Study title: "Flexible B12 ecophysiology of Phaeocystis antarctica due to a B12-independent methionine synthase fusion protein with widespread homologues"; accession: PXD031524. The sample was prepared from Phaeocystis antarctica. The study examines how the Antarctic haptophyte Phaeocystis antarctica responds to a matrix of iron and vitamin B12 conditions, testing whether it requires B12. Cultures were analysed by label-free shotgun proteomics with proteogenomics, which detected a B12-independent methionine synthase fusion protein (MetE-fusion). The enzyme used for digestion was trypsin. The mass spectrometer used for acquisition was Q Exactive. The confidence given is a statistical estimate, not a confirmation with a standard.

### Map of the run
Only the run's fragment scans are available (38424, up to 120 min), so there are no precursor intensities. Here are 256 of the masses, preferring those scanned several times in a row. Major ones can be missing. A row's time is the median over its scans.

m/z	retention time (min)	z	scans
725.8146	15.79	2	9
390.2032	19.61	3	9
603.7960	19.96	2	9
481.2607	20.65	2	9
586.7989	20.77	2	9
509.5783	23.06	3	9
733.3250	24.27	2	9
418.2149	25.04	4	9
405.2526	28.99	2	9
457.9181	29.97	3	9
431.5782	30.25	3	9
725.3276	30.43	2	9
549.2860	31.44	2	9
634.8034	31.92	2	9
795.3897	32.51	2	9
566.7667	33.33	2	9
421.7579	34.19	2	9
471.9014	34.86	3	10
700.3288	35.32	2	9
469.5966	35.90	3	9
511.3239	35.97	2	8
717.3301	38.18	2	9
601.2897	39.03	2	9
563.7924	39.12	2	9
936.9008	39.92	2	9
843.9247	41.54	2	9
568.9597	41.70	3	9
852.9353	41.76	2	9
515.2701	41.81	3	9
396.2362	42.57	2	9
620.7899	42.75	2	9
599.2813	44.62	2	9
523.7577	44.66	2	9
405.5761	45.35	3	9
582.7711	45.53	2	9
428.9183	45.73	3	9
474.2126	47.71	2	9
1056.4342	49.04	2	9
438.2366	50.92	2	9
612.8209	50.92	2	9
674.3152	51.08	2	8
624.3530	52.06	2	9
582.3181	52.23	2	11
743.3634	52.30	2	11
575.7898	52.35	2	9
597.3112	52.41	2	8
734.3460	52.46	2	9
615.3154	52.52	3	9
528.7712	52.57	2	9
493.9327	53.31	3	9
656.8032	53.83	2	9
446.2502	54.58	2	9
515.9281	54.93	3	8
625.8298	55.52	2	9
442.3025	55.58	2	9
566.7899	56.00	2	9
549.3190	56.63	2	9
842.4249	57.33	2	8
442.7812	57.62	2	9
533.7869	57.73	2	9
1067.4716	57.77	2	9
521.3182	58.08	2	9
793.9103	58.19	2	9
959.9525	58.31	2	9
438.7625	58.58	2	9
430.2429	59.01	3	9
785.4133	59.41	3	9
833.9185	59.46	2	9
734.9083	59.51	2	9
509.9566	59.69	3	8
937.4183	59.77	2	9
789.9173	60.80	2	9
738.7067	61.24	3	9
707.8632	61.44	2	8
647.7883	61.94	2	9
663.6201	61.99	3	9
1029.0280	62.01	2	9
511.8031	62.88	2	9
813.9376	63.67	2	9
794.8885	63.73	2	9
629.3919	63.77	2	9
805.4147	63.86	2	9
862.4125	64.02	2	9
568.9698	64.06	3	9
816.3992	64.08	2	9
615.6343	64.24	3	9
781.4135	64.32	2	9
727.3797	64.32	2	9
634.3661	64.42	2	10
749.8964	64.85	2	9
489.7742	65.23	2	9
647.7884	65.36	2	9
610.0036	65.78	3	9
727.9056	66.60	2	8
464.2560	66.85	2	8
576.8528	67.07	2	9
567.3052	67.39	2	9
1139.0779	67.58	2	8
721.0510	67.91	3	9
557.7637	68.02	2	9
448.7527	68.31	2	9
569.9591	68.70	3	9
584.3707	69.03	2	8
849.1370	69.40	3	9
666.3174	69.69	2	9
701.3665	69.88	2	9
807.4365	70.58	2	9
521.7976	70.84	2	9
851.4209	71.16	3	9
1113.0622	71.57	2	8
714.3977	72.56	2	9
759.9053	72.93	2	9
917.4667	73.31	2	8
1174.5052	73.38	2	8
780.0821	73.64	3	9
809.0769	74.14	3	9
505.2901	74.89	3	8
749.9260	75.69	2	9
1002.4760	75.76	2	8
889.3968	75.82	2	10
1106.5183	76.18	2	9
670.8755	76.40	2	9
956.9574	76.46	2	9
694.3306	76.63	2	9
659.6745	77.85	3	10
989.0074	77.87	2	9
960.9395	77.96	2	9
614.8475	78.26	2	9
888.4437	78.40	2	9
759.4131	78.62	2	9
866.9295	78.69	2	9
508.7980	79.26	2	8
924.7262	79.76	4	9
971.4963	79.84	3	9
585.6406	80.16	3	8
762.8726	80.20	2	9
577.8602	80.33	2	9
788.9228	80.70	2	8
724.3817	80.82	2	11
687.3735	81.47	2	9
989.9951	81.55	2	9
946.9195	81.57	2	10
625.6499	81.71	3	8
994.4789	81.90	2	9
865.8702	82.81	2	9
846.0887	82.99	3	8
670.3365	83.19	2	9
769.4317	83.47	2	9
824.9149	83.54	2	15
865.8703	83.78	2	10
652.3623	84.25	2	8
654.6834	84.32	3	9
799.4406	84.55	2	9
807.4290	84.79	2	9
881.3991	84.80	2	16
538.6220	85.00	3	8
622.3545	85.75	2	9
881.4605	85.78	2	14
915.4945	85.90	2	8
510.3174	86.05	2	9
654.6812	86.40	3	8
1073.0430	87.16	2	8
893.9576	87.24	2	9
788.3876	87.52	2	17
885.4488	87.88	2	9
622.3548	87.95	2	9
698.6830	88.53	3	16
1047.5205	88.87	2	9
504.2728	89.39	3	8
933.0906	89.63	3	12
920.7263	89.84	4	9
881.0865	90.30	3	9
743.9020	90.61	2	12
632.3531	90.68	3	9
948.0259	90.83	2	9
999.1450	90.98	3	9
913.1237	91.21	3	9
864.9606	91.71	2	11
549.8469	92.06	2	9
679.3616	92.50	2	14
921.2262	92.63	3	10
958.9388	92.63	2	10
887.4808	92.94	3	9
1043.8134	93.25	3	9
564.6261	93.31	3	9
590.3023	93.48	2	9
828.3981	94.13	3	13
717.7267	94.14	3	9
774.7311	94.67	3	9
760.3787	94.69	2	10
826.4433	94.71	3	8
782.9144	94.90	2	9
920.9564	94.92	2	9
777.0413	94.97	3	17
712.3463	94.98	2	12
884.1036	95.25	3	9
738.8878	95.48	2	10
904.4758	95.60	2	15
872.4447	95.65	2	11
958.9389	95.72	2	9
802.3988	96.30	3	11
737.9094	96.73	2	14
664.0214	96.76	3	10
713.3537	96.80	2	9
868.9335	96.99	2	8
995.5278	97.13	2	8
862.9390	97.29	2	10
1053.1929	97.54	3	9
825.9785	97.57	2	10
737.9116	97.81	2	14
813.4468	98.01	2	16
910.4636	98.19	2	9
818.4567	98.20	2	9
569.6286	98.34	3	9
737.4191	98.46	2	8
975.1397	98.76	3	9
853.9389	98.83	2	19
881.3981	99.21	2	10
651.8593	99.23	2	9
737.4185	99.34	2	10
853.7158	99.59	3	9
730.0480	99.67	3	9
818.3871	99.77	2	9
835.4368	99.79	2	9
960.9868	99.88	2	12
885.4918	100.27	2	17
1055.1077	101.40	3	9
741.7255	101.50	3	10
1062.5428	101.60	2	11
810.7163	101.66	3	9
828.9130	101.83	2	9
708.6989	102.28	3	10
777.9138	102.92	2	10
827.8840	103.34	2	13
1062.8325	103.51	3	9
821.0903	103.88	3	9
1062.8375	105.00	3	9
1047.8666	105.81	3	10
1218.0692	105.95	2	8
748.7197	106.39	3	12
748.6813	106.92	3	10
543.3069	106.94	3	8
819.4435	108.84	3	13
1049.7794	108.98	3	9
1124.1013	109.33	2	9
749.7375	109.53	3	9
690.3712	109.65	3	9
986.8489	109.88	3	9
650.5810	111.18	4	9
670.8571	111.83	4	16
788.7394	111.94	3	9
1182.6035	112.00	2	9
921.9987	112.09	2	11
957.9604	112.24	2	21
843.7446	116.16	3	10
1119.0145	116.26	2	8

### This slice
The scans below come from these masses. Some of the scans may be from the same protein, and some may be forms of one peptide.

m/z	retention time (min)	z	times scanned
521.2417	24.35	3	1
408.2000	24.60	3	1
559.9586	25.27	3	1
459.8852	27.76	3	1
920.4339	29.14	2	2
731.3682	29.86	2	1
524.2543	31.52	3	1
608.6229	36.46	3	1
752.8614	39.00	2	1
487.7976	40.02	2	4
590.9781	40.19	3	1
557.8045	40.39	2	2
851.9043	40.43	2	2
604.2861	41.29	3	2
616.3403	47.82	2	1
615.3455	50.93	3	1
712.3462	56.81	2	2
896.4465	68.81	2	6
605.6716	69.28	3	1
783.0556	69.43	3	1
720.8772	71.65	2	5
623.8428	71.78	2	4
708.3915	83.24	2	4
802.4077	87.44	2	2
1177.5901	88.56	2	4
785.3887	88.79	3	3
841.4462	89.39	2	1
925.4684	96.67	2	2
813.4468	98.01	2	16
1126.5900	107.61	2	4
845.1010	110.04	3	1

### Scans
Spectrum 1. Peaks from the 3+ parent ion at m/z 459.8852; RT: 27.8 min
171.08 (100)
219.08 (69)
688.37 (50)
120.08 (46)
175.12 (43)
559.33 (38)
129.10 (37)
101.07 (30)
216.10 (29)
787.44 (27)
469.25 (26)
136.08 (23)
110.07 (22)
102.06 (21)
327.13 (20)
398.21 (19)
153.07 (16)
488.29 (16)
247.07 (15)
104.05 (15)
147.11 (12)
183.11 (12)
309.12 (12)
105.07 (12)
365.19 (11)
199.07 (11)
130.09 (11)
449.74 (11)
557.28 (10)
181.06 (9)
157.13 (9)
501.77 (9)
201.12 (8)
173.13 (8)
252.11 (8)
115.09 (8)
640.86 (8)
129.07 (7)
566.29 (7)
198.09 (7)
Peptide candidates:
1. DMESQVEAANKR: 99%
Source protein: Uncharacterized protein (PANT1444_LOCUS1654, A0A7S0DYN5)
Peaks accounted for: Imm-Q (101.07), Imm-E (102.06), Imm-M (104.05), y1 (175.12), a2 (219.08), b2 (247.07), y8-NH3++ (449.74), y4 (488.29), y9++ (501.77), y10-H2O++ (557.28), y5 (559.33), y10++ (566.29), y6 (688.37), y7 (787.44)

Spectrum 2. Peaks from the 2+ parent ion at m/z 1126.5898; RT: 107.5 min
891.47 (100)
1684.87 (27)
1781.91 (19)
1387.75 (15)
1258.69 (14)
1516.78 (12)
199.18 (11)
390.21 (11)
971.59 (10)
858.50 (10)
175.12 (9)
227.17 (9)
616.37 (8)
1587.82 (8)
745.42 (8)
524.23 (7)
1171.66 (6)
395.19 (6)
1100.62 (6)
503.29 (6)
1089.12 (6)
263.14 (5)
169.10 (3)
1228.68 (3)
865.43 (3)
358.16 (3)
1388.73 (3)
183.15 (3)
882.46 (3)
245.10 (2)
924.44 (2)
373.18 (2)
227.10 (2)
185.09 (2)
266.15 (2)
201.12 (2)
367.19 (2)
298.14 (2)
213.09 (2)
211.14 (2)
Peptide candidates:
1. LLEDPPAEESAELLELLSQR: 99%
Source protein: aconitate hydratase (PANT1444_LOCUS17584, A0A7S0HWX6)
Peaks accounted for: PA internal (169.10), y1 (175.12), DP-CO internal (185.09), a2 (199.18), LS internal (201.12), DP internal (213.09), b2 (227.17), PPA internal (266.15), PAE internal (298.14), LED internal (358.16), y3-NH3 (373.18), y3 (390.21), PPAE internal (395.19), y4 (503.29), PPAEE internal (524.23), y5 (616.37), y6 (745.42), y7 (858.50), b8 (865.43), y16-H2O++ (882.46), y16++ (891.47), y8 (971.59), y9 (1100.62), y10 (1171.66), y11 (1258.69), y12 (1387.75), y13 (1516.78), y14 (1587.82), y15 (1684.87), y16 (1781.91)

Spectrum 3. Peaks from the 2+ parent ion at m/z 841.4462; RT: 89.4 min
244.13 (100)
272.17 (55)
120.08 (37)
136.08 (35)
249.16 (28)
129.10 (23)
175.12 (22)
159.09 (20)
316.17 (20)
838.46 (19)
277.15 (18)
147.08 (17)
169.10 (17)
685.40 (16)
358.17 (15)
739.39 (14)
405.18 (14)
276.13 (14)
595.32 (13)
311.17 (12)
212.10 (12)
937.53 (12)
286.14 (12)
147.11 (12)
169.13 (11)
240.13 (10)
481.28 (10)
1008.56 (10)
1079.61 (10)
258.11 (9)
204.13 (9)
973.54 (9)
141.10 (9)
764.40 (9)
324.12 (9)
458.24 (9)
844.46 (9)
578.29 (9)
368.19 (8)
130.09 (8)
Peptide candidates:
1. ASEPAFAAVVGTTLYGK: 90%
Source protein: Sugar phosphate transporter domain-containing protein (PANT1444_LOCUS14449, A0A7S0HSB8)
Peaks accounted for: Imm-F (120.08), y1-H2O (129.10), y1-NH3 (130.09), Imm-Y (136.08), y1 (147.11), y2 (204.13), PAF internal (316.17), PAFAA internal (458.24), y7 (739.39), y8 (838.46), y9 (937.53), y11 (1079.61)

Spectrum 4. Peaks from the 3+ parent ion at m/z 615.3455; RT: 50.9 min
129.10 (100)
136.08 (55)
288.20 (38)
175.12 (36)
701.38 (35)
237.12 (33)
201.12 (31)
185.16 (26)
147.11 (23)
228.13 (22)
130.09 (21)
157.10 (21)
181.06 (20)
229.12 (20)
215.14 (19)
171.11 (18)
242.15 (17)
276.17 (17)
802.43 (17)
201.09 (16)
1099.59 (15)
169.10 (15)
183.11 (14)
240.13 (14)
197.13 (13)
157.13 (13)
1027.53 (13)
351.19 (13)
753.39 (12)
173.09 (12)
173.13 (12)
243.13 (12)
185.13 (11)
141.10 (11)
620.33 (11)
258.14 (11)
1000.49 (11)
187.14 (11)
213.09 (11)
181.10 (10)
Peptide candidates:
1. VGAIFKEPTVTPTEVQK: 90%
Source protein: EF-hand domain-containing protein (PANT1444_LOCUS1744, A0A7S0HCV4)
Peaks accounted for: a2 (129.10), y1-NH3 (130.09), y1 (147.11), b2 (157.10), b3 (228.13), GAI internal (242.15), y2-NH3 (258.14), y6++ (351.19), y6 (701.38), y7 (802.43), y10 (1099.59)

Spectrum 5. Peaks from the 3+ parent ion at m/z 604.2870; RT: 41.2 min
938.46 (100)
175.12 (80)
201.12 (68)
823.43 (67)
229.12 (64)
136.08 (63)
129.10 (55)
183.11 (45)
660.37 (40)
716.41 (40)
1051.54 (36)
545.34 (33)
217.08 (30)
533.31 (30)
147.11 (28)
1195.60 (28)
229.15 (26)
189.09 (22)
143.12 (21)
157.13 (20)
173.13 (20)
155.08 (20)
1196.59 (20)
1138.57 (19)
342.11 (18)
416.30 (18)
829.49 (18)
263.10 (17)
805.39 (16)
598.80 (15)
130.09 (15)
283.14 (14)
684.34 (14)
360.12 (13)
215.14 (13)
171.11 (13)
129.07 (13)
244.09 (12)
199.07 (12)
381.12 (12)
Peptide candidates:
1. LDTDGNGSIDYDELKR: 99%
Source protein: EF-hand domain-containing protein (PANT1444_LOCUS1744, A0A7S0HCV4)
Peaks accounted for: Imm-Y (136.08), y1 (175.12), DT-CO internal (189.09), DT-H2O internal (199.07), a2 (201.12), DT internal (217.08), b2 (229.12), y3 (416.30), y4 (545.34), y5 (660.37), y6 (823.43), y7 (938.46), y8 (1051.54), y9 (1138.57), y10 (1195.60)

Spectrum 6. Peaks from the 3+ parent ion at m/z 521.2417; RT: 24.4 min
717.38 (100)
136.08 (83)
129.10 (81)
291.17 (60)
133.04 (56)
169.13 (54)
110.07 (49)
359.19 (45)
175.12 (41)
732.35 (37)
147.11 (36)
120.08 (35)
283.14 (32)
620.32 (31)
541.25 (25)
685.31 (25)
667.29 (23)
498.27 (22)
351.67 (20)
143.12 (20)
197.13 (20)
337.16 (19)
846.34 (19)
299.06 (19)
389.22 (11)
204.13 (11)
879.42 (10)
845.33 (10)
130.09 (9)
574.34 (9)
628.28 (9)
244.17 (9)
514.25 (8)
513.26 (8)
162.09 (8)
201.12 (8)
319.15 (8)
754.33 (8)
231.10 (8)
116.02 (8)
Peptide candidates:
1. AQHGFSGC[+57.0215]PVTESGK: 99%
Source protein: Inosine-5'-monophosphate dehydrogenase (PANT1444_LOCUS21979, A0A7S0I6D9)
Peaks accounted for: Imm-H (110.07), Imm-F (120.08), y1-H2O (129.10), y1-NH3 (130.09), Imm-C(cam) (133.04), y1 (147.11), PV-CO internal (169.13), PV internal (197.13), VT internal (201.12), y2 (204.13), TE internal (231.10), y3 (291.17), b3-H2O (319.15), b3 (337.16), y7++ (359.19), PVTES internal (514.25), b5 (541.25), y6 (620.32), b6 (628.28), b7-H2O (667.29), b7 (685.31), y7 (717.38), b8 (845.33)

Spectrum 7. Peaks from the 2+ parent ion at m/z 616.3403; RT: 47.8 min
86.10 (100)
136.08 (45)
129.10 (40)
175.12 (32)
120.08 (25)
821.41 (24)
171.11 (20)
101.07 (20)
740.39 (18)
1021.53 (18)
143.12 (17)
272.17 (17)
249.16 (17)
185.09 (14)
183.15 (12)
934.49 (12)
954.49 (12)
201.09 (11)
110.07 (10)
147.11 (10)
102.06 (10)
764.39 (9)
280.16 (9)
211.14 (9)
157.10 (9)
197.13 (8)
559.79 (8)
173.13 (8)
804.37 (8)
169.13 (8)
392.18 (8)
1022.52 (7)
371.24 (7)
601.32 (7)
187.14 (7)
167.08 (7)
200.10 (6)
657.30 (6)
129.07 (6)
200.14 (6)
Peptide candidates:
1. IPSIGYTEPVR: 90%
Source protein: HECT-type E3 ubiquitin transferase (PANT1444_LOCUS21541, A0A7S0NG53)
Peaks accounted for: Imm-L/I (86.10), Imm-E (102.06), Imm-Y (136.08), IG-CO internal (143.12), PS-CO internal (157.10), PS-H2O internal (167.08), PV-CO internal (169.13), IG internal (171.11), y1 (175.12), a2 (183.15), PS internal (185.09), PV internal (197.13), b2 (211.14), b3-H2O (280.16), y3 (371.24), y10++ (559.79), y5 (601.32), y6 (764.39), y7 (821.41), y8 (934.49), y9 (1021.53)

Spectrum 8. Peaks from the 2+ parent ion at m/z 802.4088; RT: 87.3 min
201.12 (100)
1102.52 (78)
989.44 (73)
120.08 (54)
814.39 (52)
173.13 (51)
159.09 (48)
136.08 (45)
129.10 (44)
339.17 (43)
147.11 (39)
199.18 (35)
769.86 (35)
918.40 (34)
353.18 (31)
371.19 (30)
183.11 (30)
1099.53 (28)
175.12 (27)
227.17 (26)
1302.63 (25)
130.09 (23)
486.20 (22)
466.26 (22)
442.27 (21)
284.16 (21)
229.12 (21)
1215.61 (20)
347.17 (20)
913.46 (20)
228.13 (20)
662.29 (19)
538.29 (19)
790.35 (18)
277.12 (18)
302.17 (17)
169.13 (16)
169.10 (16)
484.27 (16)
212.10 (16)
Peptide candidates:
1. SLTSILAQQWEGRD: 99%
Source protein: EF-hand domain-containing protein (PANT1444_LOCUS1744, A0A7S0HCV4)
Peaks accounted for: Imm-W (159.09), a2 (173.13), b2-H2O (183.11), IL-CO internal (199.18), b2 (201.12), IL internal (227.17), b3-H2O (284.16), b3 (302.17), y3 (347.17), b4-H2O (371.19), b5-H2O (484.27), y5 (662.29), y6 (790.35), y7 (918.40), y8 (989.44), y9 (1102.52), y10 (1215.61)

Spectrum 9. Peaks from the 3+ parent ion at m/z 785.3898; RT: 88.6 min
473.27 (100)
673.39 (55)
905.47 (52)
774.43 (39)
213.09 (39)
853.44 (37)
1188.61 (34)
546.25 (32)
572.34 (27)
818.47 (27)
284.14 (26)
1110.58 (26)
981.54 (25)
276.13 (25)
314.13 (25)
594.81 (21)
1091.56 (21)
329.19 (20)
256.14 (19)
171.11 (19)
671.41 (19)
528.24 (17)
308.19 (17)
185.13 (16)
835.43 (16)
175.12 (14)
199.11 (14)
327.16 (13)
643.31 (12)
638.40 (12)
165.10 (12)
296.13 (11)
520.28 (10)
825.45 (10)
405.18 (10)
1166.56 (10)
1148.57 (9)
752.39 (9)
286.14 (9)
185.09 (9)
Peptide candidates:
1. TPPSYPPIPDTPWMTPTQSLK: 90%
Source protein: Ubiquitin-like domain-containing protein (PANT1444_LOCUS358, A0A7S0H5B8)
Peaks accounted for: a2 (171.11), PS internal (185.09), b2 (199.11), PD internal (213.09), PW-CO internal (256.14), PW internal (284.14), PDT-H2O internal (296.13), PPI internal (308.19), PDT internal (314.13), PTQ internal (327.16), PPIPD internal (520.28), b5-H2O (528.24), b5 (546.25), y10++ (594.81), b6 (643.31), y6 (673.39), y7 (774.43), a8 (825.45), b8-H2O (835.43), b8 (853.44), y8 (905.47), y9 (1091.56), b11-H2O (1148.57), b11 (1166.56), y10 (1188.61)

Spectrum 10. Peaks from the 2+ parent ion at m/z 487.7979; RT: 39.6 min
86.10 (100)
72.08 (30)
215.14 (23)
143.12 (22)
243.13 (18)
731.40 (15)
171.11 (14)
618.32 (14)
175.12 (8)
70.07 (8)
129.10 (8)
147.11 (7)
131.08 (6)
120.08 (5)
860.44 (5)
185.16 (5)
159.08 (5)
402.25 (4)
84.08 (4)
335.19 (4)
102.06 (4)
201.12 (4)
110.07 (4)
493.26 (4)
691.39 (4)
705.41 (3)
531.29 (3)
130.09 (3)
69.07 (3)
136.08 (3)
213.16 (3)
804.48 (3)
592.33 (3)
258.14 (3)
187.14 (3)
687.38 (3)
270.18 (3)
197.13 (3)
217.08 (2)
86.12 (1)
Peptide candidates:
1. AVIGSLVTSK: 90%
Source protein: Ycf39 (ycf39, G9FI43)
Peaks accounted for: Imm-V (72.08), Imm-K-NH3 (84.08), Imm-L/I (86.10), y1-H2O (129.10), y1-NH3 (130.09), a2 (143.12), y1 (147.11), b2 (171.11), VI-CO internal (185.16), SL internal (201.12), VI internal (213.16), IGS internal (258.14), VIG internal (270.18), y3 (335.19), y7 (691.39), y8 (804.48)
Likely also present: IEISELNR (2+), giving y1 (175.12), b2 (243.13), y3 (402.25), y4 (531.29), y5 (618.32), y6 (731.40), y7 (860.44)

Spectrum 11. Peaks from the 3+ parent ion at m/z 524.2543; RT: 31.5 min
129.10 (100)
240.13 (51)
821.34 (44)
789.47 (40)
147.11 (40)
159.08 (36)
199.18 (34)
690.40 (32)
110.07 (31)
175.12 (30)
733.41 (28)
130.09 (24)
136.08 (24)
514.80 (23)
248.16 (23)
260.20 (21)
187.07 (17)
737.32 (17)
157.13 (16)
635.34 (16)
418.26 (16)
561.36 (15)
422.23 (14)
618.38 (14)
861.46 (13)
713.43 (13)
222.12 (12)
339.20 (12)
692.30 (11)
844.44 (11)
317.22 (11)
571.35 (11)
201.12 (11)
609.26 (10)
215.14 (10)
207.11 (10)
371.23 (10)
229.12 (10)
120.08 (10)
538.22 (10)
Peptide candidates:
1. DGIHDAQAQM[+15.9949]VELK: 90%
Source protein: aconitate hydratase (PANT1444_LOCUS17584, A0A7S0HWX6)
Peaks accounted for: Imm-H (110.07), y1-H2O (129.10), y1-NH3 (130.09), y1 (147.11), y2 (260.20), y3-H2O (371.23), b5 (538.22), b6 (609.26), y5 (635.34), b7 (737.32)

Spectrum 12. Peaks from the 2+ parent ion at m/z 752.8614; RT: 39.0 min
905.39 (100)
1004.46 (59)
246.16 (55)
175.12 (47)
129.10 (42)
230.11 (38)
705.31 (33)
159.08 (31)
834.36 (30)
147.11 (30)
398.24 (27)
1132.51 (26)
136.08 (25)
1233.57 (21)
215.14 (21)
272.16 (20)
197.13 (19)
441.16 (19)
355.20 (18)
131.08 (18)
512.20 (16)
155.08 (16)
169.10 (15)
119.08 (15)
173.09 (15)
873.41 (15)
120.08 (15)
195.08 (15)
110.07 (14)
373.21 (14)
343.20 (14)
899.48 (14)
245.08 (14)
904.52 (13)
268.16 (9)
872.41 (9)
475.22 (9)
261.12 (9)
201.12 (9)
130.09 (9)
Peptide candidates:
1. SALTQVAETENDAR: 99%
Source protein: Uncharacterized protein (PANT1444_LOCUS1654, A0A7S0DYN5)
Peaks accounted for: a2 (131.08), b2 (159.08), y1 (175.12), LT-H2O internal (197.13), LT internal (215.14), TQ internal (230.11), y2 (246.16), b3 (272.16), LTQ internal (343.20), b4-H2O (355.20), b4 (373.21), y4 (475.22), y6 (705.31), y7 (834.36), y8 (905.39), y9 (1004.46), y10 (1132.51), y11 (1233.57)

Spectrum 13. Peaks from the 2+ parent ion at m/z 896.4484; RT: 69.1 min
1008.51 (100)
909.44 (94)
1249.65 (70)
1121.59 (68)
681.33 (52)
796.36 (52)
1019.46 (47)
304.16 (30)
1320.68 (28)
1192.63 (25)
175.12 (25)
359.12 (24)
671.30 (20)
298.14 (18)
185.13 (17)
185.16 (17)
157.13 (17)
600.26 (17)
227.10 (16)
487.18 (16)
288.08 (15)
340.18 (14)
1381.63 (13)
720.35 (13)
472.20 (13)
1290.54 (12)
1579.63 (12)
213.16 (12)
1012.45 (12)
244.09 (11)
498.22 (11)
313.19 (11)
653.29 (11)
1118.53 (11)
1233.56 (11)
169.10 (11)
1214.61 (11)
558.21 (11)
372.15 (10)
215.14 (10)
Peptide candidates: unassigned

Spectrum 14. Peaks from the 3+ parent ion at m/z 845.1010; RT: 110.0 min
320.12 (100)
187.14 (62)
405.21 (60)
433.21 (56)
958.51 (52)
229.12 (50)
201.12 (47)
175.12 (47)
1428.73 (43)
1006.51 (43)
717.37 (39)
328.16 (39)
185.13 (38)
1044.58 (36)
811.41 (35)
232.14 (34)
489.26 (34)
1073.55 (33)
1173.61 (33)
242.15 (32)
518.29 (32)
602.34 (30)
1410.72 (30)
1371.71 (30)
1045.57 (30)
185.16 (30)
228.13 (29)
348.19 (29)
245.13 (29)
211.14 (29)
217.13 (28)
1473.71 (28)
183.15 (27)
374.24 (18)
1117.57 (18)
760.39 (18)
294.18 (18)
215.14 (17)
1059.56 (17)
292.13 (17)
Peptide candidates:
1. N[+0.9840]GFILDPFTVGPTNTLQDLDNIK: 85%
Source protein: Inosine-5'-monophosphate dehydrogenase (PANT1444_LOCUS21979, A0A7S0I6D9)
Peaks accounted for: a3 (292.13), b3 (320.12), FTV internal (348.19), y3 (374.24), a4 (405.21), b4 (433.21), y4 (489.26), y5 (602.34), y6 (717.37), y8 (958.51), y9 (1059.56), y10 (1173.61), y12 (1371.71), y13-H2O (1410.72), y13 (1428.73)

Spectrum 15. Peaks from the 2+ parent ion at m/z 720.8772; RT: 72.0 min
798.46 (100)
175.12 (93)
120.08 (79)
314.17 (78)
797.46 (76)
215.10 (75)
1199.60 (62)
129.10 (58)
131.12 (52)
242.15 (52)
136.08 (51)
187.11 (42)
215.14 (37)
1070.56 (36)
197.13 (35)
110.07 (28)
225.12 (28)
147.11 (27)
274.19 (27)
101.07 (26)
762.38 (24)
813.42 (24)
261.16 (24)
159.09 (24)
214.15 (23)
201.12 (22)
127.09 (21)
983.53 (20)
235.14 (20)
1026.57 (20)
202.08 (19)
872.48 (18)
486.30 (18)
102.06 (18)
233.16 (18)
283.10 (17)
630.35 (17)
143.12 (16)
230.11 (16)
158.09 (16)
Peptide candidates:
1. LQESGLNYTIFR: 90%
Source protein: Ycf39 (ycf39, G9FI43)
Peaks accounted for: Imm-Q (101.07), Imm-E (102.06), Imm-F (120.08), Imm-Y (136.08), y1-NH3 (158.09), y1 (175.12), a2 (214.15), b2-NH3 (225.12), b2 (242.15), y6 (813.42), y8 (983.53), y9 (1070.56), y10 (1199.60)

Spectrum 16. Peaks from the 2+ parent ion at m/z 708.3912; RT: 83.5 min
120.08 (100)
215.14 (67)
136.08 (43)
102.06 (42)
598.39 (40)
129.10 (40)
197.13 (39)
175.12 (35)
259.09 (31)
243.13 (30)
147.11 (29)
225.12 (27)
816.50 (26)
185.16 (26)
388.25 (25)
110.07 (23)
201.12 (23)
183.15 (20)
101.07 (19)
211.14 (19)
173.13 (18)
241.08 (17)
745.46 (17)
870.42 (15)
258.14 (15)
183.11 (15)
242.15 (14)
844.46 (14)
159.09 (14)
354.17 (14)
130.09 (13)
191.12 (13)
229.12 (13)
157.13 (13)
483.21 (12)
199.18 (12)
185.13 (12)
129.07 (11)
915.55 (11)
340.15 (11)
Peptide candidates:
1. ELEEVAFPILQK: 99%
Source protein: Molecular chaperone DnaK (PANT1444_LOCUS8561, A0A7S0EIE2)
Peaks accounted for: Imm-Q (101.07), a1 (102.06), Imm-F (120.08), y1-H2O (129.10), y1-NH3 (130.09), y1 (147.11), PI-CO internal (183.15), EV-CO internal (201.12), PI internal (211.14), a2 (215.14), b2-H2O (225.12), EV internal (229.12), EE-H2O internal (241.08), LQ internal (242.15), b2 (243.13), y2-NH3 (258.14), EE internal (259.09), b3-H2O (354.17), y3 (388.25), b4-H2O (483.21), y5 (598.39), y6 (745.46), y7 (816.50)

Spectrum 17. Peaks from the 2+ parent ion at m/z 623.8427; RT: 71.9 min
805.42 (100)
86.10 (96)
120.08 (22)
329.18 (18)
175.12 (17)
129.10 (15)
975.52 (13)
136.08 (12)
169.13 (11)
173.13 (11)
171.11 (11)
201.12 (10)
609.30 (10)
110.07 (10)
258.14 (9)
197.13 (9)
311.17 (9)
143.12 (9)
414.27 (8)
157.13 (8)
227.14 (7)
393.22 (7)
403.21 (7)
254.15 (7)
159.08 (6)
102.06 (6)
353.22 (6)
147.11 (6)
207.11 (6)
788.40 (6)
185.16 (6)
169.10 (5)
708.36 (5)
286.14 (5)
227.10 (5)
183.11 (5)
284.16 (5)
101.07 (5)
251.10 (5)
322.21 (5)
Peptide candidates:
1. ASLGLPVSEAFR: 99%
Source protein: aconitate hydratase (PANT1444_LOCUS17584, A0A7S0HWX6)
Peaks accounted for: Imm-L/I (86.10), Imm-E (102.06), Imm-F (120.08), LG-CO internal (143.12), b2 (159.08), PV-CO internal (169.13), LG internal (171.11), SL-CO internal (173.13), y1 (175.12), SL-H2O internal (183.11), PV internal (197.13), SL internal (201.12), b3-H2O (254.15), SLG internal (258.14), PVS internal (284.16), b4-H2O (311.17), b4 (329.18), y3 (393.22), y7++ (403.21), y5 (609.30), y6 (708.36), y7 (805.42), y9 (975.52)

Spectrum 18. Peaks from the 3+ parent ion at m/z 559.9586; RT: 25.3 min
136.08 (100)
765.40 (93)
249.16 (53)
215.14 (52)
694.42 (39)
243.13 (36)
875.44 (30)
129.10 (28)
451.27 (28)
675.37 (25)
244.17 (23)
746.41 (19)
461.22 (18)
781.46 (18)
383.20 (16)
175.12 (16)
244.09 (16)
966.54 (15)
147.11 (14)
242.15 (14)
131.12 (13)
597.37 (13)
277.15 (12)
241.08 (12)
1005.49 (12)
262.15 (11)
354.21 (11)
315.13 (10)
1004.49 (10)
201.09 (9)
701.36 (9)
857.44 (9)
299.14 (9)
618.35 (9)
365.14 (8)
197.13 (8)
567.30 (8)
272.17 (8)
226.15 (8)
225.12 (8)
Peptide candidates:
1. LYYSNAGQSPPQKPK: 99%
Source protein: Uncharacterized protein (PANT1444_LOCUS10496, A0A7S0HM02)
Peaks accounted for: y1-H2O (129.10), Imm-Y (136.08), y1 (147.11), y2-H2O (226.15), y4-NH3++ (242.15), y2 (244.17), a2 (249.16), b2 (277.15), PQK internal (354.21), YSN internal (365.14), PPQK internal (451.27), y11-H2O++ (567.30), y5 (597.37), y6 (694.42), y13++ (701.36), y7 (781.46), y9 (966.54)

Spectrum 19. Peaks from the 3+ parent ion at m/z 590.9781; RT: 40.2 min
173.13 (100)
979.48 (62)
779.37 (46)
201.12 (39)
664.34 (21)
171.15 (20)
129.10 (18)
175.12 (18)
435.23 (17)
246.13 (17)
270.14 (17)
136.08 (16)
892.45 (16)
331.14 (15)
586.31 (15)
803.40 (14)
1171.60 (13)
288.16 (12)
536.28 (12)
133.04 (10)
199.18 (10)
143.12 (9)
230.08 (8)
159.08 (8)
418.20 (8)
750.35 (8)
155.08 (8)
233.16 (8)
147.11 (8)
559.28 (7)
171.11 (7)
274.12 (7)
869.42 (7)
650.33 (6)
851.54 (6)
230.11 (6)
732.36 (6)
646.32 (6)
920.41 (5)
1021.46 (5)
Peptide candidates:
1. VVC[+57.0215]LGAPTAVAQADRDK: 90%
Source protein: Uncharacterized protein (PANT1444_LOCUS638, A0A7S0HBH3)
Peaks accounted for: y1-H2O (129.10), Imm-C(cam) (133.04), y1 (147.11), a2 (171.15), y11++ (586.31), y13++ (650.33), y6 (732.36), y7 (803.40), y11 (1171.60)

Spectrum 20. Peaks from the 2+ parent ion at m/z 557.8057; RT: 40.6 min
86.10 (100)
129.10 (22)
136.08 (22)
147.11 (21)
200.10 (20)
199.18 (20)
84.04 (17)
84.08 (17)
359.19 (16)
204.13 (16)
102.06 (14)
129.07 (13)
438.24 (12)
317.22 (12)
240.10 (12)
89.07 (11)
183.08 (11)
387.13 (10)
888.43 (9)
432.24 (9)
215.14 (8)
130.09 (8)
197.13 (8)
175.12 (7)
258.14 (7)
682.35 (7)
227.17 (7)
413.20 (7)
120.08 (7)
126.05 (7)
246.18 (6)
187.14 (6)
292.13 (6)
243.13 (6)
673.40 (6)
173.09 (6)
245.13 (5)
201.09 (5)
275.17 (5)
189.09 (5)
Peptide candidates:
1. AQVNELVDVK: 75%
Source protein: Acetyltransferase component of pyruvate dehydrogenase complex (PANT1444_LOCUS9103, A0A7S0EIA6), if the peptide is right
Peaks accounted for: Imm-E-H2O (84.04), Imm-K-NH3 (84.08), Imm-L/I (86.10), Imm-E (102.06), y1-H2O (129.10), y1-NH3 (130.09), y1 (147.11), b2-NH3 (183.08), b2 (200.10), y2 (246.18)

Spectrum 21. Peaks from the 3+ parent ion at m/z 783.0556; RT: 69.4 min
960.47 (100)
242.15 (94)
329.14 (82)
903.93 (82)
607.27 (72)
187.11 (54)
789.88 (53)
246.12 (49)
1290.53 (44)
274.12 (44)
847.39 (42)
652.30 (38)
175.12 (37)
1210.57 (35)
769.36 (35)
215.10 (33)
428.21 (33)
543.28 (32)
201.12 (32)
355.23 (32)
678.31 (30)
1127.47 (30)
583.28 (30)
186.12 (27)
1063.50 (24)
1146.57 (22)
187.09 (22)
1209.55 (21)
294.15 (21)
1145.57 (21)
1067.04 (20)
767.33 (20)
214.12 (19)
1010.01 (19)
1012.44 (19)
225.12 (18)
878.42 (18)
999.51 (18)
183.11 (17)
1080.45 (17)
Peptide candidates:
1. DVNVIIDAATVRPTDDYNAER: 99%
Source protein: Ycf39 (ycf39, G9FI43)
Peaks accounted for: y1 (175.12), TV-H2O internal (183.11), VN-CO internal (186.12), a2 (187.11), TV internal (201.12), VN internal (214.12), b2 (215.10), b3 (329.14), b4 (428.21), y5 (652.30), y6 (767.33), y14++ (789.88), y15++ (847.39), y16++ (903.93), y17++ (960.47), y18++ (1010.01), y19++ (1067.04), y9 (1080.45)

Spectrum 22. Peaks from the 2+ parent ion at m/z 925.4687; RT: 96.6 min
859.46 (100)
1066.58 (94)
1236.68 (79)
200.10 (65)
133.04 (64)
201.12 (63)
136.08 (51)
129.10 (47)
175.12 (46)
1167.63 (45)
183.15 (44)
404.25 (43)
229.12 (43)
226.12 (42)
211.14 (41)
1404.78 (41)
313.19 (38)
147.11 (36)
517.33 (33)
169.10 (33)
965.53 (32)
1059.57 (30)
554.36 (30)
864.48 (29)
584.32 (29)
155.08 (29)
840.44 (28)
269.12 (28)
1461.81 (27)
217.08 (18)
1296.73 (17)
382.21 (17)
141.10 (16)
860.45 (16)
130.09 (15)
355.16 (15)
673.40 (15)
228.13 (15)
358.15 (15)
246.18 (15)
Peptide candidates:
1. DLC[+57.0215]GPAGLTTEAFISAVK: 99%
Source protein: EF-hand domain-containing protein (PANT1444_LOCUS1744, A0A7S0HCV4)
Peaks accounted for: y1-H2O (129.10), y1-NH3 (130.09), Imm-C(cam) (133.04), PA-CO internal (141.10), y1 (147.11), GP internal (155.08), PA internal (169.10), a2 (201.12), GPA internal (226.12), b2 (229.12), y2 (246.18), y4 (404.25), y5 (517.33), y8 (864.48), y9 (965.53), y10 (1066.58), y12 (1236.68), y14 (1404.78), y15 (1461.81)

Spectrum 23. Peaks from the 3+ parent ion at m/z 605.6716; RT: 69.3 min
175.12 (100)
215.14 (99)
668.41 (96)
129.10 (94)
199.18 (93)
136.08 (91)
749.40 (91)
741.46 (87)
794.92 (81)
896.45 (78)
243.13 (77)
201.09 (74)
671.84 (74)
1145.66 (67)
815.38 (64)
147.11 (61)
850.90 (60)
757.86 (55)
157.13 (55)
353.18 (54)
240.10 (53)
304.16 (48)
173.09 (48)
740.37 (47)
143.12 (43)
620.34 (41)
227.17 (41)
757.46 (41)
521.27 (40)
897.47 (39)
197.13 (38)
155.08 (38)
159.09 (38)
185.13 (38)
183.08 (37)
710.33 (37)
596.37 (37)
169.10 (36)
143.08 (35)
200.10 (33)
Peptide candidates:
1. ILAQDEPYKLEILNR: 90%
Source protein: Threonine--tRNA ligase (PANT1444_LOCUS7771, A0A7S0EEQ6)
Peaks accounted for: Imm-Y (136.08), y1 (175.12), a2 (199.18), b2 (227.17), y6 (757.46), y13++ (794.92), y9 (1145.66)

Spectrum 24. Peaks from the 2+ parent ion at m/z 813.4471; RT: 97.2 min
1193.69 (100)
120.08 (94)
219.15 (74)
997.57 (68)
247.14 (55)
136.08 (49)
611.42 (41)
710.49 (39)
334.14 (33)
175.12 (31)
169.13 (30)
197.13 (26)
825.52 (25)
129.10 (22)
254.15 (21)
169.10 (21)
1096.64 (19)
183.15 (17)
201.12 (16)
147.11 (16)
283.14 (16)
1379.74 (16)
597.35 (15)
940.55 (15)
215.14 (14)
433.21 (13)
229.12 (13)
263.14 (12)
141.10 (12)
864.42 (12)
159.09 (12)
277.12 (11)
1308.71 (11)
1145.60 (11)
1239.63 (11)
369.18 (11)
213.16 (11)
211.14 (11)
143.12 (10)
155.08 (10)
Peptide candidates: unassigned

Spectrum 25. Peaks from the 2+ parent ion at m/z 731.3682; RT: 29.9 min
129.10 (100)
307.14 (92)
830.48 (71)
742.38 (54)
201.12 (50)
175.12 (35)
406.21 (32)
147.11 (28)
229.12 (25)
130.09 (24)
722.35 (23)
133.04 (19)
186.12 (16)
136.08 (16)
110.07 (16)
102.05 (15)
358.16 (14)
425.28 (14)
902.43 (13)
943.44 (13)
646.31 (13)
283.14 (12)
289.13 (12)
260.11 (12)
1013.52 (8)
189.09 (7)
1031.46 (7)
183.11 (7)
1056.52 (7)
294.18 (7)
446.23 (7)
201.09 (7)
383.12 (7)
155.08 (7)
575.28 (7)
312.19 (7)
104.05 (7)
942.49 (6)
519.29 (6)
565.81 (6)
Peptide candidates:
1. KVLDDDAEGLC[+57.0215]VK: 70%
Source protein: PWI domain-containing protein (PANT1444_LOCUS20019, A0A7S0I375), if the peptide is right
Peaks accounted for: Imm-E (102.05), y1-H2O (129.10), y1-NH3 (130.09), Imm-C(cam) (133.04), y1 (147.11), y3 (406.21), y4 (519.29), parent-H2O++ (722.35), b10 (1056.52)

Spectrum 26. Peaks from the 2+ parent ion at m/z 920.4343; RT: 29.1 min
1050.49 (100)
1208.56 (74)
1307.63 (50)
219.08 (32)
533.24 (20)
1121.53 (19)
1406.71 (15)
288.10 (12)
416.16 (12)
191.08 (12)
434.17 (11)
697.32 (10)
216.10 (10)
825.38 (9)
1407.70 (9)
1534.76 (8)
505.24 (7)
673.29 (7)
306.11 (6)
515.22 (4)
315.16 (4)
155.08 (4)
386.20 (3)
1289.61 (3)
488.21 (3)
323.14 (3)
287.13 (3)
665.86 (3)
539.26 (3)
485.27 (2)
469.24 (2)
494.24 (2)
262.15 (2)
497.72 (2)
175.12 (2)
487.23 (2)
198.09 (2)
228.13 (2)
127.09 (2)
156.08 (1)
Peptide candidates:
1. M[+15.9949]ASQVVSAPQGASAGGYSR: 99%
Source protein: Helicase C-terminal domain-containing protein (PANT1444_LOCUS19030, A0A7S0I0R0)
Peaks accounted for: b2-CH4SO (155.08), y1 (175.12), a2 (191.08), SQ-H2O internal (198.09), SQ internal (216.10), b2 (219.08), QV internal (228.13), y2 (262.15), ASQ internal (287.13), b3-H2O (288.10), b3 (306.11), SQV internal (315.16), ASQV internal (386.20), b4-H2O (416.16), b4 (434.17), b5-CH4SO (469.24), a5 (505.24), b5-H2O (515.22), b5 (533.24), y5 (539.26), y7 (697.32), y9 (825.38), y11 (1050.49), y12 (1121.53), y13 (1208.56), y14-H2O (1289.61), y14 (1307.63), y15 (1406.71), y16 (1534.76)

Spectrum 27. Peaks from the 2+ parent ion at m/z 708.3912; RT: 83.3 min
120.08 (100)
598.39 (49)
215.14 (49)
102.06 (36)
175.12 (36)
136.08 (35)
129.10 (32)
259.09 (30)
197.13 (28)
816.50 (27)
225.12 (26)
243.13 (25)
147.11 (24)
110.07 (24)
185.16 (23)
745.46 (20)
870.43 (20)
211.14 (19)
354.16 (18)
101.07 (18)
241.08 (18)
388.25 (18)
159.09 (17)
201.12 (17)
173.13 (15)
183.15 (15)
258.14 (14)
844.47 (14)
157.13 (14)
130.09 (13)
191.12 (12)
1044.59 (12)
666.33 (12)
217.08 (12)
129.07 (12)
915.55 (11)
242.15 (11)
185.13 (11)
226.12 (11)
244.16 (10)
The same precursor as scan 16 and at about the same time. Recurring here: that scan's b2, y1, y3, y5, y6 and y7.
Peptide candidates:
1. ELEEVAFPILQK: 99%
Source protein: Molecular chaperone DnaK (PANT1444_LOCUS8561, A0A7S0EIE2)
Peaks accounted for: Imm-Q (101.07), a1 (102.06), Imm-F (120.08), y1-H2O (129.10), y1-NH3 (130.09), y1 (147.11), PI-CO internal (183.15), PI internal (211.14), a2 (215.14), b2-H2O (225.12), EE-H2O internal (241.08), LQ internal (242.15), b2 (243.13), y2-NH3 (258.14), EE internal (259.09), b3-H2O (354.16), y3 (388.25), y5 (598.39), y6 (745.46), y7 (816.50), y8 (915.55)

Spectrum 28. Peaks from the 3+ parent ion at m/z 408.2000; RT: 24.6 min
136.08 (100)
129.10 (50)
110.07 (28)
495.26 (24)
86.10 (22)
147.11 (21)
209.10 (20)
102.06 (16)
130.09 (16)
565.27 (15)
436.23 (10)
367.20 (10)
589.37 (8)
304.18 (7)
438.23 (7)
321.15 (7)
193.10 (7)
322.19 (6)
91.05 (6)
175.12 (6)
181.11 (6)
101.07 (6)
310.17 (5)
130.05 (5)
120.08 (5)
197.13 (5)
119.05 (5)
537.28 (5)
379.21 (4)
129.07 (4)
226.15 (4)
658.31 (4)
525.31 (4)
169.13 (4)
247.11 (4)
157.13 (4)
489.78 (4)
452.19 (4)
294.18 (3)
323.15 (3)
Peptide candidates:
1. HAIGGEYGAGYK: 99%
Source protein: EF-hand domain-containing protein (PANT1444_LOCUS1744, A0A7S0HCV4)
Peaks accounted for: Imm-L/I (86.10), GA-CO internal (101.07), Imm-E (102.06), Imm-H (110.07), GA internal (129.07), y1-H2O (129.10), y1-NH3 (130.09), Imm-Y (136.08), y1 (147.11), a2 (181.11), b2 (209.10), b3-H2O (304.18), y2 (310.17), b3 (322.19), y3 (367.20), b4 (379.21), b5 (436.23), y4 (438.23), y5 (495.26), a6 (537.28), b6 (565.27), y6 (658.31)

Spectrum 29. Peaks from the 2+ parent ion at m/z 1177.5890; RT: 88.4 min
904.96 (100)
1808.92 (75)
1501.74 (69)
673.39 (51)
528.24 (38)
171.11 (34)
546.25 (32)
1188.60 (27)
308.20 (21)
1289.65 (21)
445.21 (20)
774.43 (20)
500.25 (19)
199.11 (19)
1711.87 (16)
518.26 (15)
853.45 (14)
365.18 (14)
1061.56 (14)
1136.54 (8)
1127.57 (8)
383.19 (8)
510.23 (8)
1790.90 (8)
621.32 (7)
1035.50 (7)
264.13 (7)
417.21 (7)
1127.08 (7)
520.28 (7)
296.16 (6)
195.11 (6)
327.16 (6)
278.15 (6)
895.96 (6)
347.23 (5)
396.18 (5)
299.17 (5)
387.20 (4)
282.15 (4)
Same neutral mass as scan 9, at another charge and at about the same time. Recurring here: scan 9's b2, b5, b8, y6, y7 and y10.
Peptide candidates:
1. TPPSYPPIPDTPWMTPTQSLK: 99%
Source protein: Ubiquitin-like domain-containing protein (PANT1444_LOCUS358, A0A7S0H5B8)
Peaks accounted for: a2 (171.11), PP internal (195.11), b2 (199.11), PPS-H2O internal (264.13), b3-H2O (278.15), PPS internal (282.15), b3 (296.16), PPI internal (308.20), PTQ internal (327.16), y3 (347.23), b4-H2O (365.18), b4 (383.19), PPSY internal (445.21), a5 (518.26), PPIPD internal (520.28), b5-H2O (528.24), b5 (546.25), y6 (673.39), y7 (774.43), b8 (853.45), y16-H2O++ (895.96), y16++ (904.96), y10 (1188.60), y11 (1289.65), y13 (1501.74), y15 (1711.87), y16-H2O (1790.90), y16 (1808.92)

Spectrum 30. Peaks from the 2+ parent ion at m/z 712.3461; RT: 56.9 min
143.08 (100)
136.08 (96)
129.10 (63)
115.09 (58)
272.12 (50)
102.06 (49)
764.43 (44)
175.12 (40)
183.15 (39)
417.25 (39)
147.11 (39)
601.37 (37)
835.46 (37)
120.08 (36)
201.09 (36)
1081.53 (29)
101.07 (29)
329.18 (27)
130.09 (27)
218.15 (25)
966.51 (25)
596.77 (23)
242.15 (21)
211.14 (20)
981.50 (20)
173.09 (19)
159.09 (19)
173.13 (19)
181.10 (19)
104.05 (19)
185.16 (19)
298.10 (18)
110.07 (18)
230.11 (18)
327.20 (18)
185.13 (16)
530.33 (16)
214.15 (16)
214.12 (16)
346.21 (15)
Peptide candidates:
1. AAEADMAYALAQAK: 99%
Source protein: Uncharacterized protein (PANT1444_LOCUS1654, A0A7S0DYN5)
Peaks accounted for: Imm-Q (101.07), Imm-E (102.06), Imm-M (104.05), a2 (115.09), y1-H2O (129.10), y1-NH3 (130.09), Imm-Y (136.08), b2 (143.08), y1 (147.11), AE-CO internal (173.09), AL internal (185.13), AE internal (201.09), y2 (218.15), b3 (272.12), y3-NH3 (329.18), y3 (346.21), y4 (417.25), y5 (530.33), y6 (601.37), y7 (764.43), y8 (835.46), y9 (966.51), y10 (1081.53)

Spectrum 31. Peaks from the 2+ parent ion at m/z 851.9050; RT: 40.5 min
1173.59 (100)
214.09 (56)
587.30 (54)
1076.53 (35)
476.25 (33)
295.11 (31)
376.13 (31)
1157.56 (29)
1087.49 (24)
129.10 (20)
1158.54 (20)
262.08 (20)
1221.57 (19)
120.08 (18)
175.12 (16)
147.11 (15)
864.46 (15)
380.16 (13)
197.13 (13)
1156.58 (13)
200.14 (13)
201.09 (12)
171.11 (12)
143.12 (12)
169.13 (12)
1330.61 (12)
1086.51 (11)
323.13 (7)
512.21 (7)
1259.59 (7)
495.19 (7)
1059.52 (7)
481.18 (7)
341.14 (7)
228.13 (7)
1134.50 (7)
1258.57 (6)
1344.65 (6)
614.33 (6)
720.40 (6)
Peptide candidates:
1. EAGTGNPPDGSFQNLAK: 90%
Source protein: Peptidyl-prolyl cis-trans isomerase (PANT1444_LOCUS4330, A0A7S0HGE2)
Peaks accounted for: Imm-F (120.08), y1-H2O (129.10), y1 (147.11), y2-H2O (200.14), b2 (201.09), b4-H2O (341.14), b6-H2O (512.21), y11++ (587.30), y6 (720.40), y8 (864.46), y10 (1076.53), y11 (1173.59), y13 (1344.65)

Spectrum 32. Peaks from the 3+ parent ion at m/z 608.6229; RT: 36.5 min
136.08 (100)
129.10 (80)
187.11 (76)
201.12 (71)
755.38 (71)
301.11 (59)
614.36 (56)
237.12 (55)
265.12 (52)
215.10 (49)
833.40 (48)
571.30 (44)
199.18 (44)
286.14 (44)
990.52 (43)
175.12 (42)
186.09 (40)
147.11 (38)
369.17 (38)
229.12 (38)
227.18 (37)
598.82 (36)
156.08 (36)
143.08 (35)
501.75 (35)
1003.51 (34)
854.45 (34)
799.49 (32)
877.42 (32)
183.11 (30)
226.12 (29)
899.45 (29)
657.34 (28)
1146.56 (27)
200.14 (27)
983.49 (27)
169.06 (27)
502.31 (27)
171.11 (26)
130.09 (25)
Peptide candidates:
1. ANDITYYEVGQGTHAGK: 90%
Source protein: Uncharacterized protein (PANT1444_LOCUS638, A0A7S0HBH3)
Peaks accounted for: y1-H2O (129.10), y1-NH3 (130.09), Imm-Y (136.08), y1 (147.11), b2-NH3 (169.06), b2 (186.09), y2-NH3 (187.11), EVG internal (286.14), b3 (301.11), y8 (755.38), y9 (854.45), y10 (983.49), y11 (1146.56)

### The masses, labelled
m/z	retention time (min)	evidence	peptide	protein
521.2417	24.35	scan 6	AQHGFSGC[+57.0215]PVTESGK	Inosine-5'-monophosphate dehydrogenase (A0A7S0I6D9)
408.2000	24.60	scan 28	HAIGGEYGAGYK	EF-hand domain-containing protein (A0A7S0HCV4)
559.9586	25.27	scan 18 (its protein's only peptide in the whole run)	LYYSNAGQSPPQKPK	Uncharacterized protein (A0A7S0HM02) (rests on one peptide)
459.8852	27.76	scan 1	DMESQVEAANKR	Uncharacterized protein (A0A7S0DYN5)
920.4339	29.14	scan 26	M[+15.9949]ASQVVSAPQGASAGGYSR	Helicase C-terminal domain-containing protein (A0A7S0I0R0)
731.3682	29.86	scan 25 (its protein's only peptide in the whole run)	KVLDDDAEGLC[+57.0215]VK (uncertain)	PWI domain-containing protein (A0A7S0I375), if the peptide is right (rests on one peptide)
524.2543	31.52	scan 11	DGIHDAQAQM[+15.9949]VELK	aconitate hydratase (A0A7S0HWX6)
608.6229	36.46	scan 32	ANDITYYEVGQGTHAGK	Uncharacterized protein (A0A7S0HBH3)
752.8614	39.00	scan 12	SALTQVAETENDAR	Uncharacterized protein (A0A7S0DYN5)
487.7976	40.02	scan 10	AVIGSLVTSK	ycf39
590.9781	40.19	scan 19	VVC[+57.0215]LGAPTAVAQADRDK	Uncharacterized protein (A0A7S0HBH3)
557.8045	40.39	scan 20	AQVNELVDVK (uncertain)	Acetyltransferase component of pyruvate dehydrogenase complex (A0A7S0EIA6), if the peptide is right
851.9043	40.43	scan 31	EAGTGNPPDGSFQNLAK	Peptidyl-prolyl cis-trans isomerase (A0A7S0HGE2)
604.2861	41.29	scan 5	LDTDGNGSIDYDELKR	EF-hand domain-containing protein (A0A7S0HCV4)
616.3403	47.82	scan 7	IPSIGYTEPVR	HECT-type E3 ubiquitin transferase (A0A7S0NG53)
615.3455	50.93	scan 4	VGAIFKEPTVTPTEVQK	EF-hand domain-containing protein (A0A7S0HCV4)
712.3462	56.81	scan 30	AAEADMAYALAQAK	Uncharacterized protein (A0A7S0DYN5)
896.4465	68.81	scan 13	unassigned	-
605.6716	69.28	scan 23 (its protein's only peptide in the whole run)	ILAQDEPYKLEILNR	Threonine--tRNA ligase (A0A7S0EEQ6) (rests on one peptide)
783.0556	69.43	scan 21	DVNVIIDAATVRPTDDYNAER	ycf39
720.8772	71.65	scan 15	LQESGLNYTIFR	ycf39
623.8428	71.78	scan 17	ASLGLPVSEAFR	aconitate hydratase (A0A7S0HWX6)
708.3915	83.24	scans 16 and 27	ELEEVAFPILQK	Molecular chaperone DnaK (A0A7S0EIE2)
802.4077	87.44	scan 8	SLTSILAQQWEGRD	EF-hand domain-containing protein (A0A7S0HCV4)
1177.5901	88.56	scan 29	TPPSYPPIPDTPWMTPTQSLK	Ubiquitin-like domain-containing protein (A0A7S0H5B8)
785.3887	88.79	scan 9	TPPSYPPIPDTPWMTPTQSLK	Ubiquitin-like domain-containing protein (A0A7S0H5B8)
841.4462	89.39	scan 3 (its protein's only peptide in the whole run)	ASEPAFAAVVGTTLYGK	Sugar phosphate transporter domain-containing protein (A0A7S0HSB8) (rests on one peptide)
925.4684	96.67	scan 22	DLC[+57.0215]GPAGLTTEAFISAVK	EF-hand domain-containing protein (A0A7S0HCV4)
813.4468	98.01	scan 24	unassigned	-
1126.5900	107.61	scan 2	LLEDPPAEESAELLELLSQR	aconitate hydratase (A0A7S0HWX6)
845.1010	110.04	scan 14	N[+0.9840]GFILDPFTVGPTNTLQDLDNIK	Inosine-5'-monophosphate dehydrogenase (A0A7S0I6D9)

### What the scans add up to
- Scans 1, 12 and 30: 3 peptides of Uncharacterized protein (PANT1444_LOCUS1654, A0A7S0DYN5). These scans cover residues 192-205, 254-267 and 318-329 of its 344 residues.
- Scans 2, 11 and 17: 3 peptides of aconitate hydratase (PANT1444_LOCUS17584, A0A7S0HWX6). These scans cover residues 72-91, 246-259 and 391-402 of its 672 residues.
- Scans 4, 5, 8, 22 and 28: 5 peptides of EF-hand domain-containing protein (PANT1444_LOCUS1744, A0A7S0HCV4). These scans cover residues 96-112, 160-171, 414-431, 469-484 and 495-508 of its 508 residues.
- Scans 6 and 14: 2 peptides of Inosine-5'-monophosphate dehydrogenase (PANT1444_LOCUS21979, A0A7S0I6D9). These scans cover residues 121-158 of its 520 residues.
- Scans 10, 15 and 21: 3 peptides of Ycf39 (ycf39, G9FI43). These scans cover residues 64-84, 132-143 and 185-194 of its 316 residues.
- Scans 19 and 32: 2 peptides of Uncharacterized protein (PANT1444_LOCUS638, A0A7S0HBH3). These scans cover residues 79-95 and 252-268 of its 292 residues.